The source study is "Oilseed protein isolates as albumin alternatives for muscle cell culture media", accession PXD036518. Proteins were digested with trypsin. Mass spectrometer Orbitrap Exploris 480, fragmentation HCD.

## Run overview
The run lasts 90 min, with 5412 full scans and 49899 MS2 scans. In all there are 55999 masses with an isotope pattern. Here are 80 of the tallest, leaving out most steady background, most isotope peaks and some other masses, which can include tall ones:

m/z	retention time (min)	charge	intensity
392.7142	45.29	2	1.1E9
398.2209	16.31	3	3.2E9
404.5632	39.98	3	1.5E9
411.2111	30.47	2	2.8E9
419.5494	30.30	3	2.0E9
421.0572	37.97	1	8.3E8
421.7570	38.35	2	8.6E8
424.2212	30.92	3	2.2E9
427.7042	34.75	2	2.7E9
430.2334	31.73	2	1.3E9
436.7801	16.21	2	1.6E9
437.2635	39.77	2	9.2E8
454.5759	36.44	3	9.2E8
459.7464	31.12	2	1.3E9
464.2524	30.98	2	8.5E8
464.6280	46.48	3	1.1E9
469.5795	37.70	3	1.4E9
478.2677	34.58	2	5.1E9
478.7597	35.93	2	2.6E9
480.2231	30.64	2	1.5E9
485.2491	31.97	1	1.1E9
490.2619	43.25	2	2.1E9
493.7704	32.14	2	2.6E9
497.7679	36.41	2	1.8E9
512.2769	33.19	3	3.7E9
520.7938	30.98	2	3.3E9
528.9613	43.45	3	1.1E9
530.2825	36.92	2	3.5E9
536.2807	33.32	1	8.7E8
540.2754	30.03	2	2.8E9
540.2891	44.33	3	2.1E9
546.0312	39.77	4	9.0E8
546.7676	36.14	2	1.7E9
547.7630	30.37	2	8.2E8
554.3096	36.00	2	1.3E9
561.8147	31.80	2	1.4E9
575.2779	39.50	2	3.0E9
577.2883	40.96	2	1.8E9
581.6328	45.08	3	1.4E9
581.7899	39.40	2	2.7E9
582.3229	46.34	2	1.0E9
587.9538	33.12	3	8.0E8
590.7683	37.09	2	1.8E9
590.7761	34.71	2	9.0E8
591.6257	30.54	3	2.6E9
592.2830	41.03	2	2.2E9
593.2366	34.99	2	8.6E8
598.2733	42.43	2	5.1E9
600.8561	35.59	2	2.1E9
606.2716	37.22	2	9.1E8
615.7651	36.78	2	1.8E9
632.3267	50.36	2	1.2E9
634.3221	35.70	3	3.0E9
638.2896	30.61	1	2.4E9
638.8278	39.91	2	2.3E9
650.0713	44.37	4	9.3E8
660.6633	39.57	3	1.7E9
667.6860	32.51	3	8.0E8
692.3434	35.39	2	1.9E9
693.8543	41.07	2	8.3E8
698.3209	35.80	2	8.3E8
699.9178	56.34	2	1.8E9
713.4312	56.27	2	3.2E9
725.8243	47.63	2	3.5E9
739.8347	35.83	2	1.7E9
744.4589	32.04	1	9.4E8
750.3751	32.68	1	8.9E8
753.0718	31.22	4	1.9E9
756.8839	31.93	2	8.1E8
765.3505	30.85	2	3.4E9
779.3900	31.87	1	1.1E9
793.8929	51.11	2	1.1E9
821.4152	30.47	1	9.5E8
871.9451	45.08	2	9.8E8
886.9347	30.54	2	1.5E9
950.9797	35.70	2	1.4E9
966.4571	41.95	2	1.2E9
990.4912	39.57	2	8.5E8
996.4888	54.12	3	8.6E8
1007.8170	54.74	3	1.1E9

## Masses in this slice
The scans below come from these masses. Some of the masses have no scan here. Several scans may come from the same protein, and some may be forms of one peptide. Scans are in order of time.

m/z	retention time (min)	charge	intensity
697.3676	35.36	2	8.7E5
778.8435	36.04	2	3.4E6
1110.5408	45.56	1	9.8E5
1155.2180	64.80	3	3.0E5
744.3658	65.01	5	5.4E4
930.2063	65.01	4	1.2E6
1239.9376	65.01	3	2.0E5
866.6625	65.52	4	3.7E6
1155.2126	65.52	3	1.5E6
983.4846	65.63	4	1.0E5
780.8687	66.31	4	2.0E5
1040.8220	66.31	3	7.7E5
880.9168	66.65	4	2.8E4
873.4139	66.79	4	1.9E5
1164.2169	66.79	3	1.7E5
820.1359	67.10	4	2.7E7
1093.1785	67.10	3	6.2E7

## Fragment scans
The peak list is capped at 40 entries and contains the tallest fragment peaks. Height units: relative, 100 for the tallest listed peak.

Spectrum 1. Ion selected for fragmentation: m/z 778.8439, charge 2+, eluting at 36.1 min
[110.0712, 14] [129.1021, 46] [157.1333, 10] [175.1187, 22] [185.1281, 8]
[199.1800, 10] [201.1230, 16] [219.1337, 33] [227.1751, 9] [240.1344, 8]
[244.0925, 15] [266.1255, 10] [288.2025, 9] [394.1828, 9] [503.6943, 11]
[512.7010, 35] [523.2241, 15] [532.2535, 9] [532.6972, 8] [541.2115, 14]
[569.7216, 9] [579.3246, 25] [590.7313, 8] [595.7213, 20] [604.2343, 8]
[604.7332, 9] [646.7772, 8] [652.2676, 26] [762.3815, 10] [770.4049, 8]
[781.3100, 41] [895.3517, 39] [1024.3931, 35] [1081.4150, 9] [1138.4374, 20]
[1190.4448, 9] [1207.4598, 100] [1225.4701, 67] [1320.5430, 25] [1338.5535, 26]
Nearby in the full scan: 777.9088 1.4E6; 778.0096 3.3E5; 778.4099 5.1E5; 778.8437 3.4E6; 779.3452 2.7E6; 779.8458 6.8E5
Hits:
1. HQQEEENEGGSILS (confidence 99%)
Peak assignments: 110.07 -> immonium H | 199.18 -> int(IL-CO) | 201.12 -> y(2)-H2O+ | 219.13 -> y(2)+ | 227.18 -> int(IL) | 244.09 -> int(EN) | 266.13 -> b(2)+ | 394.18 -> b(3)+ | 503.69 -> b(8)-H2O++ | 512.70 -> b(8)++ | 523.22 -> b(4)+ | 532.70 -> b(9)-NH3++ | 541.21 -> b(9)++ | 569.72 -> b(10)++ | 604.23 -> b(11)-H2O++ | 604.73 -> b(11)-H2O++ isotope | 652.27 -> b(5)+ | 781.31 -> b(6)+ | 895.35 -> b(7)+ | 1024.39 -> b(8)+ | 1081.42 -> b(9)+ | 1138.44 -> b(10)+ | 1207.46 -> b(11)-H2O+ | 1225.47 -> b(11)+ | 1320.54 -> b(12)-H2O+ | 1338.55 -> b(12)+

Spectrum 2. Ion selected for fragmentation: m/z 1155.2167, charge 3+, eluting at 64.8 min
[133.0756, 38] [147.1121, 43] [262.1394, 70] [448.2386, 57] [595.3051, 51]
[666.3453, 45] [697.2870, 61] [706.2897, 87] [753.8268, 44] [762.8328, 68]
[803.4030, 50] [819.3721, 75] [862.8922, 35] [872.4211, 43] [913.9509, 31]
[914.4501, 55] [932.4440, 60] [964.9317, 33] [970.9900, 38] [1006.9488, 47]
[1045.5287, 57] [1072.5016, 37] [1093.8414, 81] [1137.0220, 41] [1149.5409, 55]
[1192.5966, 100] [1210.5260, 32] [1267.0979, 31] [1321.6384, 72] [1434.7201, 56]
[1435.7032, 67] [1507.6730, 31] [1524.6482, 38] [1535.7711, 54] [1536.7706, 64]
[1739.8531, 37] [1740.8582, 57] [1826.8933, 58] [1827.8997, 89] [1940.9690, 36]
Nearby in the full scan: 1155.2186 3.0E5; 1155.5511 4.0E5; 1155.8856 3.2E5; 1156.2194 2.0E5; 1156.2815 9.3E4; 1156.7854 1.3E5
Hits:
1. GKHQQEEEN[+0.9840]EGGSILSGFTLEFLEHAFSVDK (confidence 55%)
2. GKHQ[+0.9840]QEEENEGGSILSGFTLEFLEHAFSVDK (confidence 20%)
3. GKHQQ[+0.9840]EEENEGGSILSGFTLEFLEHAFSVDK (confidence 20%)
Too few site-determining ions to place the modification firmly.
Peak assignments for the leading candidate: 147.11 -> y(1)+ | 262.14 -> y(2)+ | 448.24 -> y(4)+ | 595.31 -> y(5)+ | 666.35 -> y(6)+ | 697.29 -> b(13)-H2O++ | 706.29 -> b(13)++ | 753.83 -> b(14)-H2O++ | 762.83 -> b(14)++ | 803.40 -> y(7)+ | 819.37 -> b(15)++ | 862.89 -> b(16)++ | 913.95 -> y(16)++ | 914.45 -> y(16)++ isotope | 932.44 -> y(8)+ | 964.93 -> b(18)++ | 1006.95 -> b(19)-NH3++ | 1045.53 -> y(9)+ | 1149.54 -> prec-NH3+++ | 1192.60 -> y(10)+ | 1321.64 -> y(11)+ | 1434.72 -> y(12)+ | 1524.65 -> b(14)+ | 1535.77 -> y(13)+ | 1536.77 -> y(13)+ isotope | 1739.85 -> y(15)+ | 1740.86 -> y(15)+ isotope | 1826.89 -> y(16)+ | 1827.90 -> y(16)+ isotope

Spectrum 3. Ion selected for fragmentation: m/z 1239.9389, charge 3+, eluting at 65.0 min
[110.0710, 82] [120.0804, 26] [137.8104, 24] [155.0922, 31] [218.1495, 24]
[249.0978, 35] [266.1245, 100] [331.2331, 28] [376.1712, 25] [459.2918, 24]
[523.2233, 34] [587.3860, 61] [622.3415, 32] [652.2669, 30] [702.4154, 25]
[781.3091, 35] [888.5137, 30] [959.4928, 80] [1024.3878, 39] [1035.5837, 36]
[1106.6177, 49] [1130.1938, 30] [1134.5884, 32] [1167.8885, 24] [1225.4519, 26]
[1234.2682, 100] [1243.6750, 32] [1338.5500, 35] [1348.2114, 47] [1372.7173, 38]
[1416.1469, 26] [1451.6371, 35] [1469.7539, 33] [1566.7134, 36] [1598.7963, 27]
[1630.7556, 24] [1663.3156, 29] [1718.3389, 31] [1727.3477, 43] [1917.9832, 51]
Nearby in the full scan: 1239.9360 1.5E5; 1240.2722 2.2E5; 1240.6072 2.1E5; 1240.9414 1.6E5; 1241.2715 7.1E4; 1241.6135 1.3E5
Against scan 1, the neutral mass is about 2161.12 Da heavier. Shared peaks include scan 1's b(2)+, b(4)+, b(5)+, b(6)+, b(8)+ and b(12)+.
Hits:
1. HQQEEENEGGSILSGFTLEFLEHAFSVDKQIAK (confidence 99%)
Peak assignments: 110.07 -> immonium H | 120.08 -> immonium F | 218.15 -> y(2)+ | 249.10 -> b(2)-NH3+ | 266.12 -> b(2)+ | 331.23 -> y(3)+ | 376.17 -> b(3)-H2O+ | 459.29 -> y(4)+ | 523.22 -> b(4)+ | 587.39 -> y(5)+ | 622.34 -> y(11)++ | 652.27 -> b(5)+ | 702.42 -> y(6)+ | 781.31 -> b(6)+ | 888.51 -> y(8)+ | 1024.39 -> b(8)+ | 1035.58 -> y(9)+ | 1106.62 -> y(10)+ | 1234.27 -> prec-NH3+++ | 1243.68 -> y(11)+ | 1338.55 -> b(12)+ | 1372.72 -> y(12)+ | 1451.64 -> b(13)+ | 1718.34 -> y(31)-NH3++

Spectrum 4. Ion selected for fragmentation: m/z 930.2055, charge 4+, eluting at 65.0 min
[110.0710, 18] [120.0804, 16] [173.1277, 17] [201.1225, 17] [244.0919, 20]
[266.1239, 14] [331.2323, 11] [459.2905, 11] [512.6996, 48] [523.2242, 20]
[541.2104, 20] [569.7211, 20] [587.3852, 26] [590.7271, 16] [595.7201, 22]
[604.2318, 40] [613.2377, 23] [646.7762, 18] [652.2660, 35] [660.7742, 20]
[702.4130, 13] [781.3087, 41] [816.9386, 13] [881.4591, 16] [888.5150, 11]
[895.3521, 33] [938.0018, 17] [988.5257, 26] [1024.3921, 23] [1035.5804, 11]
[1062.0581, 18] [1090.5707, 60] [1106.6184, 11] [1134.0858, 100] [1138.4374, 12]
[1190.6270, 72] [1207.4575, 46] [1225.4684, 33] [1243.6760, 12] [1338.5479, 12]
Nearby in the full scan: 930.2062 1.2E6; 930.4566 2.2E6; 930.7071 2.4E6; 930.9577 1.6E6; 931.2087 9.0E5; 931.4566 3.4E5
Same neutral mass as scan 3, in a different charge state and at about the same time. The peaks in common include scan 3's y(3)+, y(4)+, y(5)+, y(6)+, y(8)+, y(9)+, y(10)+ and y(11)+.
Hits:
1. HQQEEENEGGSILSGFTLEFLEHAFSVDKQIAK (confidence 99%)
Peak assignments: 110.07 -> immonium H | 120.08 -> immonium F | 201.12 -> y(2)-NH3+ | 244.09 -> int(EN) | 266.12 -> b(2)+ | 331.23 -> y(3)+ | 459.29 -> y(4)+ | 512.70 -> b(8)++ | 523.22 -> b(4)+ | 541.21 -> b(9)++ | 569.72 -> b(10)++ | 587.39 -> y(5)+ | 604.23 -> b(11)-H2O++ | 613.24 -> b(11)++ | 652.27 -> b(5)+ | 660.77 -> b(12)-H2O++ | 702.41 -> y(6)+ | 781.31 -> b(6)+ | 816.94 -> y(14)++ | 881.46 -> y(15)++ | 888.52 -> y(8)+ | 895.35 -> b(7)+ | 938.00 -> y(16)++ | 988.53 -> y(17)++ | 1024.39 -> b(8)+ | 1035.58 -> y(9)+ | 1062.06 -> y(18)++ | 1090.57 -> y(19)++ | 1106.62 -> y(10)+ | 1134.09 -> y(20)++ | 1138.44 -> b(10)+ | 1190.63 -> y(21)++ | 1207.46 -> b(11)-H2O+ | 1225.47 -> b(11)+ | 1243.68 -> y(11)+ | 1338.55 -> b(12)+

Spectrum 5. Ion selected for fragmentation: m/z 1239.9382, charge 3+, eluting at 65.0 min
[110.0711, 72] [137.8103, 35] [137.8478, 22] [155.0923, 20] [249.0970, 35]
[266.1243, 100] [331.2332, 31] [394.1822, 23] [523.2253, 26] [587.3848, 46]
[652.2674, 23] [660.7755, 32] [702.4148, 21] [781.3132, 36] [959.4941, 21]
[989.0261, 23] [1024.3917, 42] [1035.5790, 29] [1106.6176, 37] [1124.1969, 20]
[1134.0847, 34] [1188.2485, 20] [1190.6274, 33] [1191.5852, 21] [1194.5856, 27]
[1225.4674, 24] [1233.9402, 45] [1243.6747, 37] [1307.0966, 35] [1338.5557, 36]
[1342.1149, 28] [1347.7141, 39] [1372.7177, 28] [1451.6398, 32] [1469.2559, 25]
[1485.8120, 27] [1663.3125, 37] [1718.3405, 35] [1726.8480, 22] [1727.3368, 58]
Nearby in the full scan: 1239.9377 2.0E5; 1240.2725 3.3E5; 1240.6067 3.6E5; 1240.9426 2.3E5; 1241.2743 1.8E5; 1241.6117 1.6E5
Same neutral mass as scan 4, at another charge and at about the same time. Shared peaks include scan 4's y(3)+, y(5)+, y(6)+, y(9)+, y(10)+, y(11)+, y(20)++ and y(21)++.
Hits:
1. HQQEEENEGGSILSGFTLEFLEHAFSVDKQIAK (confidence 99%)
Peak assignments: 110.07 -> immonium H | 249.10 -> b(2)-NH3+ | 266.12 -> b(2)+ | 331.23 -> y(3)+ | 394.18 -> b(3)+ | 523.23 -> b(4)+ | 587.38 -> y(5)+ | 652.27 -> b(5)+ | 660.78 -> b(12)-H2O++ | 702.41 -> y(6)+ | 781.31 -> b(6)+ | 1024.39 -> b(8)+ | 1035.58 -> y(9)+ | 1106.62 -> y(10)+ | 1134.08 -> y(20)++ | 1190.63 -> y(21)++ | 1225.47 -> b(11)+ | 1233.94 -> prec-H2O+++ | 1243.67 -> y(11)+ | 1338.56 -> b(12)+ | 1342.11 -> b(24)++ | 1347.71 -> y(25)++ | 1372.72 -> y(12)+ | 1451.64 -> b(13)+ | 1469.26 -> y(27)++ | 1485.81 -> y(13)+ | 1718.34 -> y(31)-NH3++ | 1726.85 -> y(31)++ | 1727.34 -> y(31)++ isotope

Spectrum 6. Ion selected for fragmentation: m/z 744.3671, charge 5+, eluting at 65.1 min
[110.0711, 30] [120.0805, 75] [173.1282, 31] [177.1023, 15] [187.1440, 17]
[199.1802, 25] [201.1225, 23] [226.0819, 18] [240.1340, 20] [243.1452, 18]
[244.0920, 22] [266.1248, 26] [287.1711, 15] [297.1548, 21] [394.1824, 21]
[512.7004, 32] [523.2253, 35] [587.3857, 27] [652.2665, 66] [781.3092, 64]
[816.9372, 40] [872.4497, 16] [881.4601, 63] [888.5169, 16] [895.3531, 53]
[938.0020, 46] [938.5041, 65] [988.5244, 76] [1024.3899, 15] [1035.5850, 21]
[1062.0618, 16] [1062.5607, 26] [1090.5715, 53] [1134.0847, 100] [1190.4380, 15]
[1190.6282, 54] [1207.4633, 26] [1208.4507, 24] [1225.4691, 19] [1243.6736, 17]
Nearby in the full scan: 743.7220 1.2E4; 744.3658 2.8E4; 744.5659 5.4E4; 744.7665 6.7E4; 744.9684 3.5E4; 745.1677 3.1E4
The same neutral mass as scan 3, at another charge and at about the same time. Shared peaks include scan 3's b(4)+, b(5)+, b(6)+, b(8)+, y(5)+, y(8)+, y(9)+ and y(11)+.
Hits:
1. HQQEEENEGGSILSGFTLEFLEHAFSVDKQIAK (confidence 99%)
Peak assignments: 110.07 -> immonium H | 120.08 -> immonium F | 201.12 -> y(2)-NH3+ | 226.08 -> int(EN-H2O) | 244.09 -> int(EN) | 266.12 -> b(2)+ | 394.18 -> b(3)+ | 512.70 -> b(8)++ | 523.23 -> b(4)+ | 587.39 -> y(5)+ | 652.27 -> b(5)+ | 781.31 -> b(6)+ | 816.94 -> y(14)++ | 872.45 -> y(15)-H2O++ | 881.46 -> y(15)++ | 888.52 -> y(8)+ | 895.35 -> b(7)+ | 938.00 -> y(16)++ | 938.50 -> y(16)++ isotope | 988.52 -> y(17)++ | 1024.39 -> b(8)+ | 1035.59 -> y(9)+ | 1062.06 -> y(18)++ | 1062.56 -> y(18)++ isotope | 1090.57 -> y(19)++ | 1134.08 -> y(20)++ | 1190.63 -> y(21)++ | 1207.46 -> b(11)-H2O+ | 1208.45 -> b(11)-NH3+ | 1225.47 -> b(11)+ | 1243.67 -> y(11)+

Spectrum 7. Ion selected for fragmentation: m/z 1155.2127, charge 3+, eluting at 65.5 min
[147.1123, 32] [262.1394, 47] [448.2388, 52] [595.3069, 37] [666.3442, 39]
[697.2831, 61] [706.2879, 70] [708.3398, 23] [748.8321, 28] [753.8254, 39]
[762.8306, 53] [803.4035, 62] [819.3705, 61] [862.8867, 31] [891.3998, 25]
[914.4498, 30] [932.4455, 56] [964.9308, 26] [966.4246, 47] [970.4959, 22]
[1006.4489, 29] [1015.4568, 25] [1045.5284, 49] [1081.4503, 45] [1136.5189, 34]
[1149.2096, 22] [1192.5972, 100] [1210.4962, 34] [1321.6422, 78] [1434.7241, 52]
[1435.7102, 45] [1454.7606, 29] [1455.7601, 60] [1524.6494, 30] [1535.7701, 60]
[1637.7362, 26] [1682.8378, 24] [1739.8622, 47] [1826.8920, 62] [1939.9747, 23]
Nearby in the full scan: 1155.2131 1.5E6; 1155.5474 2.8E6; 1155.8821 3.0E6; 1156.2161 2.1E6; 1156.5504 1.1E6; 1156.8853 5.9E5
Hits:
1. GKHQQEEEN[+0.9840]EGGSILSGFTLEFLEHAFSVDK (confidence 98%)
Peak assignments: 147.11 -> y(1)+ | 262.14 -> y(2)+ | 448.24 -> y(4)+ | 595.31 -> y(5)+ | 666.34 -> y(6)+ | 697.28 -> b(13)-H2O++ | 706.29 -> b(13)++ | 708.34 -> b(6)+ | 753.83 -> b(14)-H2O++ | 762.83 -> b(14)++ | 803.40 -> y(7)+ | 819.37 -> b(15)++ | 862.89 -> b(16)++ | 891.40 -> b(17)++ | 932.45 -> y(8)+ | 964.93 -> b(18)++ | 966.42 -> b(8)+ | 970.50 -> y(17)++ | 1006.45 -> b(19)-H2O++ | 1015.46 -> b(19)++ | 1045.53 -> y(9)+ | 1081.45 -> b(9)+ | 1136.52 -> b(21)++ | 1149.21 -> prec-H2O+++ | 1192.60 -> y(10)+ | 1210.50 -> b(10)+ | 1321.64 -> y(11)+ | 1434.72 -> y(12)+ | 1524.65 -> b(14)+ | 1535.77 -> y(13)+ | 1637.74 -> b(15)+ | 1682.84 -> y(14)+ | 1739.86 -> y(15)+ | 1826.89 -> y(16)+ | 1939.97 -> y(17)+

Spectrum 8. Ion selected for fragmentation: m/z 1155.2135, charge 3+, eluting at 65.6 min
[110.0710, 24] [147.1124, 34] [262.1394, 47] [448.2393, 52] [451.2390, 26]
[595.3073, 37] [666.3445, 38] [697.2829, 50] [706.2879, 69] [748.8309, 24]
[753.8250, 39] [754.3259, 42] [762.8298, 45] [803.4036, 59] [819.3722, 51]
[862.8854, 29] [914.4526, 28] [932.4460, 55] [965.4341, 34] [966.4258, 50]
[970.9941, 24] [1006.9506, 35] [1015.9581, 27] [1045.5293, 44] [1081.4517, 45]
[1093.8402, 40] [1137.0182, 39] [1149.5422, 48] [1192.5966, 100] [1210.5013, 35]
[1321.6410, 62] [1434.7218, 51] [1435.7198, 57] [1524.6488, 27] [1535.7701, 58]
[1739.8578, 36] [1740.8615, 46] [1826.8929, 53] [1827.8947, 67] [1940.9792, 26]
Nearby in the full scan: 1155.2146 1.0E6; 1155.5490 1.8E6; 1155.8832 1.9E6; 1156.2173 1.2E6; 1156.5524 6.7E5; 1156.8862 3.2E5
The same precursor as scan 7 and at about the same time. Shared peaks include scan 7's y(8)+, y(9)+, y(10)+, y(11)+, y(12)+, y(13)+, y(15)+ and y(16)+.
Hits:
1. GKHQQEEEN[+0.9840]EGGSILSGFTLEFLEHAFSVDK (confidence 95%)
Peak assignments: 110.07 -> immonium H | 147.11 -> y(1)+ | 262.14 -> y(2)+ | 448.24 -> y(4)+ | 451.24 -> b(4)+ | 595.31 -> y(5)+ | 666.34 -> y(6)+ | 697.28 -> b(13)-H2O++ | 706.29 -> b(13)++ | 753.83 -> b(14)-H2O++ | 754.33 -> b(14)-H2O++ isotope | 762.83 -> b(14)++ | 803.40 -> y(7)+ | 819.37 -> b(15)++ | 862.89 -> b(16)++ | 932.45 -> y(8)+ | 966.43 -> b(8)+ | 1006.95 -> b(19)-NH3++ | 1045.53 -> y(9)+ | 1081.45 -> b(9)+ | 1149.54 -> prec-NH3+++ | 1192.60 -> y(10)+ | 1210.50 -> b(10)+ | 1321.64 -> y(11)+ | 1434.72 -> y(12)+ | 1435.72 -> y(12)+ isotope | 1524.65 -> b(14)+ | 1535.77 -> y(13)+ | 1739.86 -> y(15)+ | 1740.86 -> y(15)+ isotope | 1826.89 -> y(16)+ | 1827.89 -> y(16)+ isotope

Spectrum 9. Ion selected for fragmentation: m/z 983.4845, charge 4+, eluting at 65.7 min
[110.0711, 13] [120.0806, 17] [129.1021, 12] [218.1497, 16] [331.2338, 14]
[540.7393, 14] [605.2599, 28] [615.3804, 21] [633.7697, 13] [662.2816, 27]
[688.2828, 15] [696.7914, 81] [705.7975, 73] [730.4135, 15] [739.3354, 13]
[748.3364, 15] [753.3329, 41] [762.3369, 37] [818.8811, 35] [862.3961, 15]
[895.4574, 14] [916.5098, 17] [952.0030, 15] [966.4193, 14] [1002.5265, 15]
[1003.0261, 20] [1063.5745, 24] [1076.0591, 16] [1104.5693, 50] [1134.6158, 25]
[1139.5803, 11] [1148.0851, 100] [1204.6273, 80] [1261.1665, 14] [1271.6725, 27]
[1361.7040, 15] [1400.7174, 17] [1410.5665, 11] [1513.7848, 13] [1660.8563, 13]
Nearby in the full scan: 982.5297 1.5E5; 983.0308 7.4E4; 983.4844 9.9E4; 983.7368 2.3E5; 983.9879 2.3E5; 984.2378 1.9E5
Hits:
1. GKHQQEEENEGGSILSGFTLEFLEHAFSVDK[+27.9949]QIAK (confidence 90%)
Peak assignments: 110.07 -> immonium H | 120.08 -> immonium F | 129.10 -> y(1)-H2O+ | 218.15 -> y(2)+ | 331.23 -> y(3)+ | 540.74 -> b(9)++ | 605.26 -> b(10)++ | 615.38 -> y(5)+ | 633.77 -> b(11)++ | 662.28 -> b(12)++ | 696.79 -> b(13)-H2O++ | 705.80 -> b(13)++ | 730.41 -> y(6)+ | 753.33 -> b(14)-H2O++ | 762.34 -> b(14)++ | 818.88 -> b(15)++ | 862.40 -> b(16)++ | 895.46 -> y(15)++ | 916.51 -> y(8)+ | 952.00 -> y(16)++ | 966.42 -> b(8)+ | 1002.53 -> y(17)++ | 1003.03 -> y(17)++ isotope | 1063.57 -> y(9)+ | 1076.06 -> y(18)++ | 1104.57 -> y(19)++ | 1134.62 -> y(10)+ | 1139.58 -> y(20)-NH3++ | 1148.09 -> y(20)++ | 1204.63 -> y(21)++ | 1261.17 -> y(22)++ | 1271.67 -> y(11)+ | 1361.70 -> y(25)++ | 1400.72 -> y(12)+ | 1660.86 -> y(14)+

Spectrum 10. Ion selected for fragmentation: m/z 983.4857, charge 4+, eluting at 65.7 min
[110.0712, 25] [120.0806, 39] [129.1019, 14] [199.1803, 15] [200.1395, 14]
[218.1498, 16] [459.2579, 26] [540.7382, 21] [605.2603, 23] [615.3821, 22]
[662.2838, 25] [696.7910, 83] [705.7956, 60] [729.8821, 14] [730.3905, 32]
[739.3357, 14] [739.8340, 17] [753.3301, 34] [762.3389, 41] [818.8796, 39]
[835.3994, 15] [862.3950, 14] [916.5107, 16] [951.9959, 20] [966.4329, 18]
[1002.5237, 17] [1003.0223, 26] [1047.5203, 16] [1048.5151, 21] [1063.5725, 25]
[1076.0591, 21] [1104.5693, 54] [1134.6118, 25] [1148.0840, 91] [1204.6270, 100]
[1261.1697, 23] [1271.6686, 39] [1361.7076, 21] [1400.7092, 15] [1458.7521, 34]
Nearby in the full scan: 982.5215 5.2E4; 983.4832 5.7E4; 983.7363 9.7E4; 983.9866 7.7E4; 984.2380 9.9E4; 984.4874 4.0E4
The same precursor as scan 9 and at about the same time. Recurring here: scan 9's y(16)++, y(17)++, y(18)++, y(19)++, y(20)++, y(21)++, y(22)++ and y(25)++.
Hits:
1. GKHQQEEENEGGSILSGFTLEFLEHAFSVDK[+27.9949]QIAK (confidence 85%)
Peak assignments: 110.07 -> immonium H | 120.08 -> immonium F | 129.10 -> y(1)-H2O+ | 200.14 -> y(2)-H2O+ | 218.15 -> y(2)+ | 540.74 -> b(9)++ | 605.26 -> b(10)++ | 615.38 -> y(5)+ | 662.28 -> b(12)++ | 696.79 -> b(13)-H2O++ | 705.80 -> b(13)++ | 753.33 -> b(14)-H2O++ | 762.34 -> b(14)++ | 818.88 -> b(15)++ | 862.40 -> b(16)++ | 916.51 -> y(8)+ | 952.00 -> y(16)++ | 966.43 -> b(8)+ | 1002.52 -> y(17)++ | 1003.02 -> y(17)++ isotope | 1063.57 -> y(9)+ | 1076.06 -> y(18)++ | 1104.57 -> y(19)++ | 1134.61 -> y(10)+ | 1148.08 -> y(20)++ | 1204.63 -> y(21)++ | 1261.17 -> y(22)++ | 1271.67 -> y(11)+ | 1361.71 -> y(25)++ | 1400.71 -> y(12)+

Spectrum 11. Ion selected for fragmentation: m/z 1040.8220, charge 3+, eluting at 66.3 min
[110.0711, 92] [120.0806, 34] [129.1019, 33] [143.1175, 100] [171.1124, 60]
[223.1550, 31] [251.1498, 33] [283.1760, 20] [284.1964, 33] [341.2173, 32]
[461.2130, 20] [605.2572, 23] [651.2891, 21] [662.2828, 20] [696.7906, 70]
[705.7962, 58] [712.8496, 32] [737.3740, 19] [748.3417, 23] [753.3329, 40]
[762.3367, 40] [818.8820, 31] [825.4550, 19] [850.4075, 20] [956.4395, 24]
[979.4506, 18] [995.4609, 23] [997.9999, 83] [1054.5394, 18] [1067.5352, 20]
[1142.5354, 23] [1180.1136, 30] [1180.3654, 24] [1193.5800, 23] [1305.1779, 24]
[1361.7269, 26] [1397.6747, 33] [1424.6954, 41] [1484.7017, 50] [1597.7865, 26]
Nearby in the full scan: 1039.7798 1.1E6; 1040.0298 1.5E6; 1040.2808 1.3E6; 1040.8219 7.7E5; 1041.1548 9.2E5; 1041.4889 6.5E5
Relative to scan 9, the neutral mass is about 810.46 Da lighter. Recurring here: that scan's b(10)++, b(12)++, b(13)++, b(14)++ and b(15)++. Moved by the same mass: that scan's y(11)+ to 461.21 (y(4)+ here), y(14)+ to 850.41 (y(7)+ here).
Hits:
1. GKHQQEEENEGGSILSGFTLEFLEHAFS (confidence 90%)
Peak assignments: 110.07 -> immonium H | 120.08 -> immonium F | 461.21 -> y(4)+ | 605.26 -> b(10)++ | 662.28 -> b(12)++ | 696.79 -> b(13)-H2O++ | 705.80 -> b(13)++ | 753.33 -> b(14)-H2O++ | 762.34 -> b(14)++ | 818.88 -> b(15)++ | 850.41 -> y(7)+ | 979.45 -> y(8)+ | 1142.54 -> y(21)++ | 1193.58 -> y(10)+ | 1397.67 -> y(12)+ | 1484.70 -> y(13)+ | 1597.79 -> y(14)+

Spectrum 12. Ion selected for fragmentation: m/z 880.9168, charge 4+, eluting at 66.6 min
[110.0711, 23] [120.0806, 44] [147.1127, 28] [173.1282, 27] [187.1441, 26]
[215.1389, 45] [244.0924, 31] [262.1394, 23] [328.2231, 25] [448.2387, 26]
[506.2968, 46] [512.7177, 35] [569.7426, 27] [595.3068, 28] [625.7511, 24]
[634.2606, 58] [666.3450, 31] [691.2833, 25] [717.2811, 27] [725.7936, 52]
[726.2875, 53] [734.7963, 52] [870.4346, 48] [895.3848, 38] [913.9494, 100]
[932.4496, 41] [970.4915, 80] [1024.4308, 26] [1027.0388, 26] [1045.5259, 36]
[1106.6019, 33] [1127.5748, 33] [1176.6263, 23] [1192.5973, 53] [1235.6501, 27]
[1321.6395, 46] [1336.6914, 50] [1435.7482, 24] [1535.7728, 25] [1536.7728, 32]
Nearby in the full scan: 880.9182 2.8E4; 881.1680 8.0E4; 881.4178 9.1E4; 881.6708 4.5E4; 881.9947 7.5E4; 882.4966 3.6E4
Relative to scan 8, the neutral mass is about 57.02 Da heavier. Recurring here: scan 8's y(4)+, y(5)+, y(6)+, y(8)+, y(9)+, y(10)+, y(11)+ and y(13)+. Moved by the same mass, divided by the ion's charge: that scan's b(13)++ to 734.80.
Hits:
1. GK[+58.0055]HQQEEENEGGSILSGFTLEFLEHAFSVDK (confidence 65%)
Peak assignments: 110.07 -> immonium H | 120.08 -> immonium F | 147.11 -> y(1)+ | 187.14 -> int(TL-CO) | 215.14 -> int(TL) | 244.09 -> int(EN) | 262.14 -> y(2)+ | 448.24 -> y(4)+ | 512.72 -> b(8)++ | 569.74 -> b(9)++ | 595.31 -> y(5)+ | 625.75 -> b(10)-NH3++ | 634.26 -> b(10)++ | 666.35 -> y(6)+ | 691.28 -> b(12)++ | 725.79 -> b(13)-H2O++ | 726.29 -> b(13)-NH3++ | 734.80 -> b(13)++ | 870.43 -> y(15)++ | 895.38 -> b(7)+ | 913.95 -> y(16)++ | 932.45 -> y(8)+ | 970.49 -> y(17)++ | 1024.43 -> b(8)+ | 1027.04 -> y(18)++ | 1045.53 -> y(9)+ | 1127.57 -> y(21)++ | 1192.60 -> y(10)+ | 1321.64 -> y(11)+ | 1535.77 -> y(13)+ | 1536.77 -> y(13)+ isotope

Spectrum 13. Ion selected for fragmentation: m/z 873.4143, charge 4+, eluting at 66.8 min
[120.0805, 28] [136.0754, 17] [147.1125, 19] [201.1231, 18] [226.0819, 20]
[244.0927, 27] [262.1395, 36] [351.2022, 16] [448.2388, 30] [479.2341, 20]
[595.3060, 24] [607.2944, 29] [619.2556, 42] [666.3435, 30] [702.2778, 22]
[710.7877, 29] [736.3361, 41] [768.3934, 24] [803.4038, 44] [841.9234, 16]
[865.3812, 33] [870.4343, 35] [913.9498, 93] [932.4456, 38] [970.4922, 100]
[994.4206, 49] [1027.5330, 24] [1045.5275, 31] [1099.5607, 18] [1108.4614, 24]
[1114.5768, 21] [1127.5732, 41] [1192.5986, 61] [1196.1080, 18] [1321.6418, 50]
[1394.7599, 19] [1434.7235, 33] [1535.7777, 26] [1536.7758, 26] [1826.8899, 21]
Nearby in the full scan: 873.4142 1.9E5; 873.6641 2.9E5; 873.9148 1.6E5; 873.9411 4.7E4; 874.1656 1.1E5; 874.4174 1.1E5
Relative to scan 8, the neutral mass is about 27.01 Da heavier. Shared peaks include scan 8's y(7)+, y(8)+, y(9)+, y(10)+, y(11)+, y(12)+, y(13)+ and y(16)+. Moved by the same mass: that scan's b(9)+ to 1108.46.
Hits:
1. GK[+27.9949]HQQEEENEGGSILSGFTLEFLEHAFSVDK (confidence 90%)
Peak assignments: 120.08 -> immonium F | 147.11 -> y(1)+ | 201.12 -> int(SI) | 226.08 -> int(EN-H2O) | 244.09 -> int(EN) | 262.14 -> y(2)+ | 448.24 -> y(4)+ | 479.23 -> b(4)+ | 595.31 -> y(5)+ | 607.29 -> b(5)+ | 619.26 -> b(10)++ | 666.34 -> y(6)+ | 710.79 -> b(13)-H2O++ | 736.34 -> b(6)+ | 768.39 -> y(13)++ | 803.40 -> y(7)+ | 841.92 -> y(14)++ | 865.38 -> b(7)+ | 870.43 -> y(15)++ | 913.95 -> y(16)++ | 932.45 -> y(8)+ | 970.49 -> y(17)++ | 994.42 -> b(8)+ | 1045.53 -> y(9)+ | 1108.46 -> b(9)+ | 1127.57 -> y(21)++ | 1192.60 -> y(10)+ | 1321.64 -> y(11)+ | 1434.72 -> y(12)+ | 1535.78 -> y(13)+ | 1536.78 -> y(13)+ isotope | 1826.89 -> y(16)+

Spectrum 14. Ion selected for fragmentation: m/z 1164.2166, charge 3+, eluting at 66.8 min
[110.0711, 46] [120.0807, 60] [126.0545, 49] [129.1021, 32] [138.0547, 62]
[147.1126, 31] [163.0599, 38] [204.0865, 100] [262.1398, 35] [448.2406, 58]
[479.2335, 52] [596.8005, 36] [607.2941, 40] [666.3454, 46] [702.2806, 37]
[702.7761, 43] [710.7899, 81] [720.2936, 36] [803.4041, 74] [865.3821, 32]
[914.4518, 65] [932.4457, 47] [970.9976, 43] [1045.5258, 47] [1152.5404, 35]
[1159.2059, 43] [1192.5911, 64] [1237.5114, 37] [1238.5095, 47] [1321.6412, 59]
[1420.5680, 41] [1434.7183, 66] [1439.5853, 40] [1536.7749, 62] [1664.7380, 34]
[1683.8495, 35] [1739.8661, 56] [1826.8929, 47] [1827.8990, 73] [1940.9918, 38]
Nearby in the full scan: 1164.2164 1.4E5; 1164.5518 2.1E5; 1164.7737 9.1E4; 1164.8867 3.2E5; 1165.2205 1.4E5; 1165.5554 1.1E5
Same neutral mass as scan 13, at another charge and at about the same time. The peaks in common include that scan's y(6)+, y(7)+, y(8)+, y(9)+, y(10)+, y(11)+, y(12)+ and y(16)+.
Hits:
1. GK[+27.9949]HQQEEENEGGSILSGFTLEFLEHAFSVDK (confidence 90%)
Peak assignments: 110.07 -> immonium H | 120.08 -> immonium F | 129.10 -> y(1)-H2O+ | 147.11 -> y(1)+ | 262.14 -> y(2)+ | 448.24 -> y(4)+ | 479.23 -> b(4)+ | 596.80 -> y(10)++ | 607.29 -> b(5)+ | 666.35 -> y(6)+ | 710.79 -> b(13)-H2O++ | 803.40 -> y(7)+ | 865.38 -> b(7)+ | 932.45 -> y(8)+ | 1045.53 -> y(9)+ | 1192.59 -> y(10)+ | 1237.51 -> b(10)+ | 1238.51 -> b(10)+ isotope | 1321.64 -> y(11)+ | 1420.57 -> b(13)-H2O+ | 1434.72 -> y(12)+ | 1664.74 -> b(15)+ | 1739.87 -> y(15)+ | 1826.89 -> y(16)+ | 1827.90 -> y(16)+ isotope

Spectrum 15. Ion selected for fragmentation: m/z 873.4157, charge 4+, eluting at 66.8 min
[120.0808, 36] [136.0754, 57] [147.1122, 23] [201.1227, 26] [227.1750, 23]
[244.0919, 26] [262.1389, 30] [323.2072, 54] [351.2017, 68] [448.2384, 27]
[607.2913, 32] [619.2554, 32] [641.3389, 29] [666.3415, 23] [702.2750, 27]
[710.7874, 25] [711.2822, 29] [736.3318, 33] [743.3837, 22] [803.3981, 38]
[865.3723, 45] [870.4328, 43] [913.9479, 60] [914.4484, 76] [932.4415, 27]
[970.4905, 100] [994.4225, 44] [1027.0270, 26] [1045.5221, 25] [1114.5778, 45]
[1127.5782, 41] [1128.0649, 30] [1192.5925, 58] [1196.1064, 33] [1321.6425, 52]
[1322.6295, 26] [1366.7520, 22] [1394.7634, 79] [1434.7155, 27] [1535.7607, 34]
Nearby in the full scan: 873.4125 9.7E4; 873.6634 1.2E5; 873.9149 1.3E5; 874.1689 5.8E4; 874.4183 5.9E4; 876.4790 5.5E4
Same precursor as scan 13 and at about the same time. Recurring here: that scan's y(10)+, y(11)+, y(12)+, y(13)+, y(15)++, y(16)++, y(17)++ and y(21)++.
Hits:
1. GK[+27.9949]HQQEEENEGGSILSGFTLEFLEHAFSVDK (confidence 90%)
Peak assignments: 120.08 -> immonium F | 147.11 -> y(1)+ | 201.12 -> int(SI) | 227.18 -> int(IL) | 244.09 -> int(EN) | 262.14 -> y(2)+ | 448.24 -> y(4)+ | 607.29 -> b(5)+ | 619.26 -> b(10)++ | 666.34 -> y(6)+ | 710.79 -> b(13)-H2O++ | 711.28 -> b(13)-NH3++ | 736.33 -> b(6)+ | 803.40 -> y(7)+ | 865.37 -> b(7)+ | 870.43 -> y(15)++ | 913.95 -> y(16)++ | 914.45 -> y(16)++ isotope | 932.44 -> y(8)+ | 970.49 -> y(17)++ | 994.42 -> b(8)+ | 1027.03 -> y(18)++ | 1045.52 -> y(9)+ | 1127.58 -> y(21)++ | 1192.59 -> y(10)+ | 1321.64 -> y(11)+ | 1434.72 -> y(12)+ | 1535.76 -> y(13)+

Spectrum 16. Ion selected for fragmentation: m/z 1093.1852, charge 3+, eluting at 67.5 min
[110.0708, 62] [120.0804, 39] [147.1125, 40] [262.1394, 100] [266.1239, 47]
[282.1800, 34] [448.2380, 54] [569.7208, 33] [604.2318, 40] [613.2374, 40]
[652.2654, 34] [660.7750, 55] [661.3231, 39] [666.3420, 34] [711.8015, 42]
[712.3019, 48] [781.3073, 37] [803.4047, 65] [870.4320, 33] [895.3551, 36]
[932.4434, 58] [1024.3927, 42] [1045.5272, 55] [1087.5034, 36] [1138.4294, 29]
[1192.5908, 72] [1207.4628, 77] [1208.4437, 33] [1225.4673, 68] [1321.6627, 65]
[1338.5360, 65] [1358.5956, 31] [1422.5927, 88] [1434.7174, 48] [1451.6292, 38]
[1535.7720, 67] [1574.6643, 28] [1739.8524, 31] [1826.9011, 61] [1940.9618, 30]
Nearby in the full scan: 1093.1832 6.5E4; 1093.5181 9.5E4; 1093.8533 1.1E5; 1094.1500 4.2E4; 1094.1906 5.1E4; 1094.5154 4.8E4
Compared with scan 5, this peptide measures about 440.26 Da lighter. Shared peaks include that scan's b(2)+, b(5)+, b(6)+, b(8)+, b(11)+, b(12)+ and b(13)+. Moved by the same mass: that scan's y(11)+ to 803.40 (y(7)+ here), y(12)+ to 932.44 (y(8)+ here).
Hits:
1. HQQEEENEGGSILSGFTLEFLEHAFSVDK (confidence 90%)
Peak assignments: 110.07 -> immonium H | 120.08 -> immonium F | 147.11 -> y(1)+ | 262.14 -> y(2)+ | 266.12 -> b(2)+ | 448.24 -> y(4)+ | 569.72 -> b(10)++ | 604.23 -> b(11)-H2O++ | 613.24 -> b(11)++ | 652.27 -> b(5)+ | 660.78 -> b(12)-H2O++ | 661.32 -> y(11)++ | 666.34 -> y(6)+ | 781.31 -> b(6)+ | 803.40 -> y(7)+ | 870.43 -> y(15)++ | 895.36 -> b(7)+ | 932.44 -> y(8)+ | 1024.39 -> b(8)+ | 1045.53 -> y(9)+ | 1087.50 -> prec-NH3+++ | 1138.43 -> b(10)+ | 1192.59 -> y(10)+ | 1207.46 -> b(11)-H2O+ | 1208.44 -> b(11)-NH3+ | 1225.47 -> b(11)+ | 1338.54 -> b(12)+ | 1434.72 -> y(12)+ | 1451.63 -> b(13)+ | 1535.77 -> y(13)+ | 1739.85 -> y(15)+ | 1826.90 -> y(16)+

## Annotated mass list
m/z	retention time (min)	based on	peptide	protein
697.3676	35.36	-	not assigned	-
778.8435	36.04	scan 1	HQQEEENEGGSILS	GY1
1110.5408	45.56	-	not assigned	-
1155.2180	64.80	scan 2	GKHQQEEEN[+0.9840]EGGSILSGFTLEFLEHAFSVDK (site uncertain)	GY1
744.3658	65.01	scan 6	HQQEEENEGGSILSGFTLEFLEHAFSVDKQIAK	GY1
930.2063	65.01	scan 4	HQQEEENEGGSILSGFTLEFLEHAFSVDKQIAK	GY1
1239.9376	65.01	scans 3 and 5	HQQEEENEGGSILSGFTLEFLEHAFSVDKQIAK	GY1
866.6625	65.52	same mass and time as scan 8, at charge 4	GKHQQEEEN[+0.9840]EGGSILSGFTLEFLEHAFSVDK	GY1
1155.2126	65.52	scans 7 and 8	GKHQQEEEN[+0.9840]EGGSILSGFTLEFLEHAFSVDK	GY1
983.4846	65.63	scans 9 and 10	GKHQQEEENEGGSILSGFTLEFLEHAFSVDK[+27.9949]QIAK	GY1
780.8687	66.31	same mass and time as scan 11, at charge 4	GKHQQEEENEGGSILSGFTLEFLEHAFS	GY1
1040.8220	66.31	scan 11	GKHQQEEENEGGSILSGFTLEFLEHAFS	GY1
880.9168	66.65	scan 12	GK[+58.0055]HQQEEENEGGSILSGFTLEFLEHAFSVDK (uncertain)	GY1, if the peptide is right
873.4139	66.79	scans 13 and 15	GK[+27.9949]HQQEEENEGGSILSGFTLEFLEHAFSVDK	GY1
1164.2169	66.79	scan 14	GK[+27.9949]HQQEEENEGGSILSGFTLEFLEHAFSVDK	GY1
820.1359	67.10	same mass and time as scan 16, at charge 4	HQQEEENEGGSILSGFTLEFLEHAFSVDK	GY1
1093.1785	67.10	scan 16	HQQEEENEGGSILSGFTLEFLEHAFSVDK	GY1

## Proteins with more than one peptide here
- Scans 1, 2, 3, 4, 5, 6, 7, 8, 9, 10, 11, 13, 14, 15 and 16: 6 peptides of Glycinin G1 (GY1, P04776). These scans cover residues 207-241 of its 495 residues. Scan 12 may belong here too.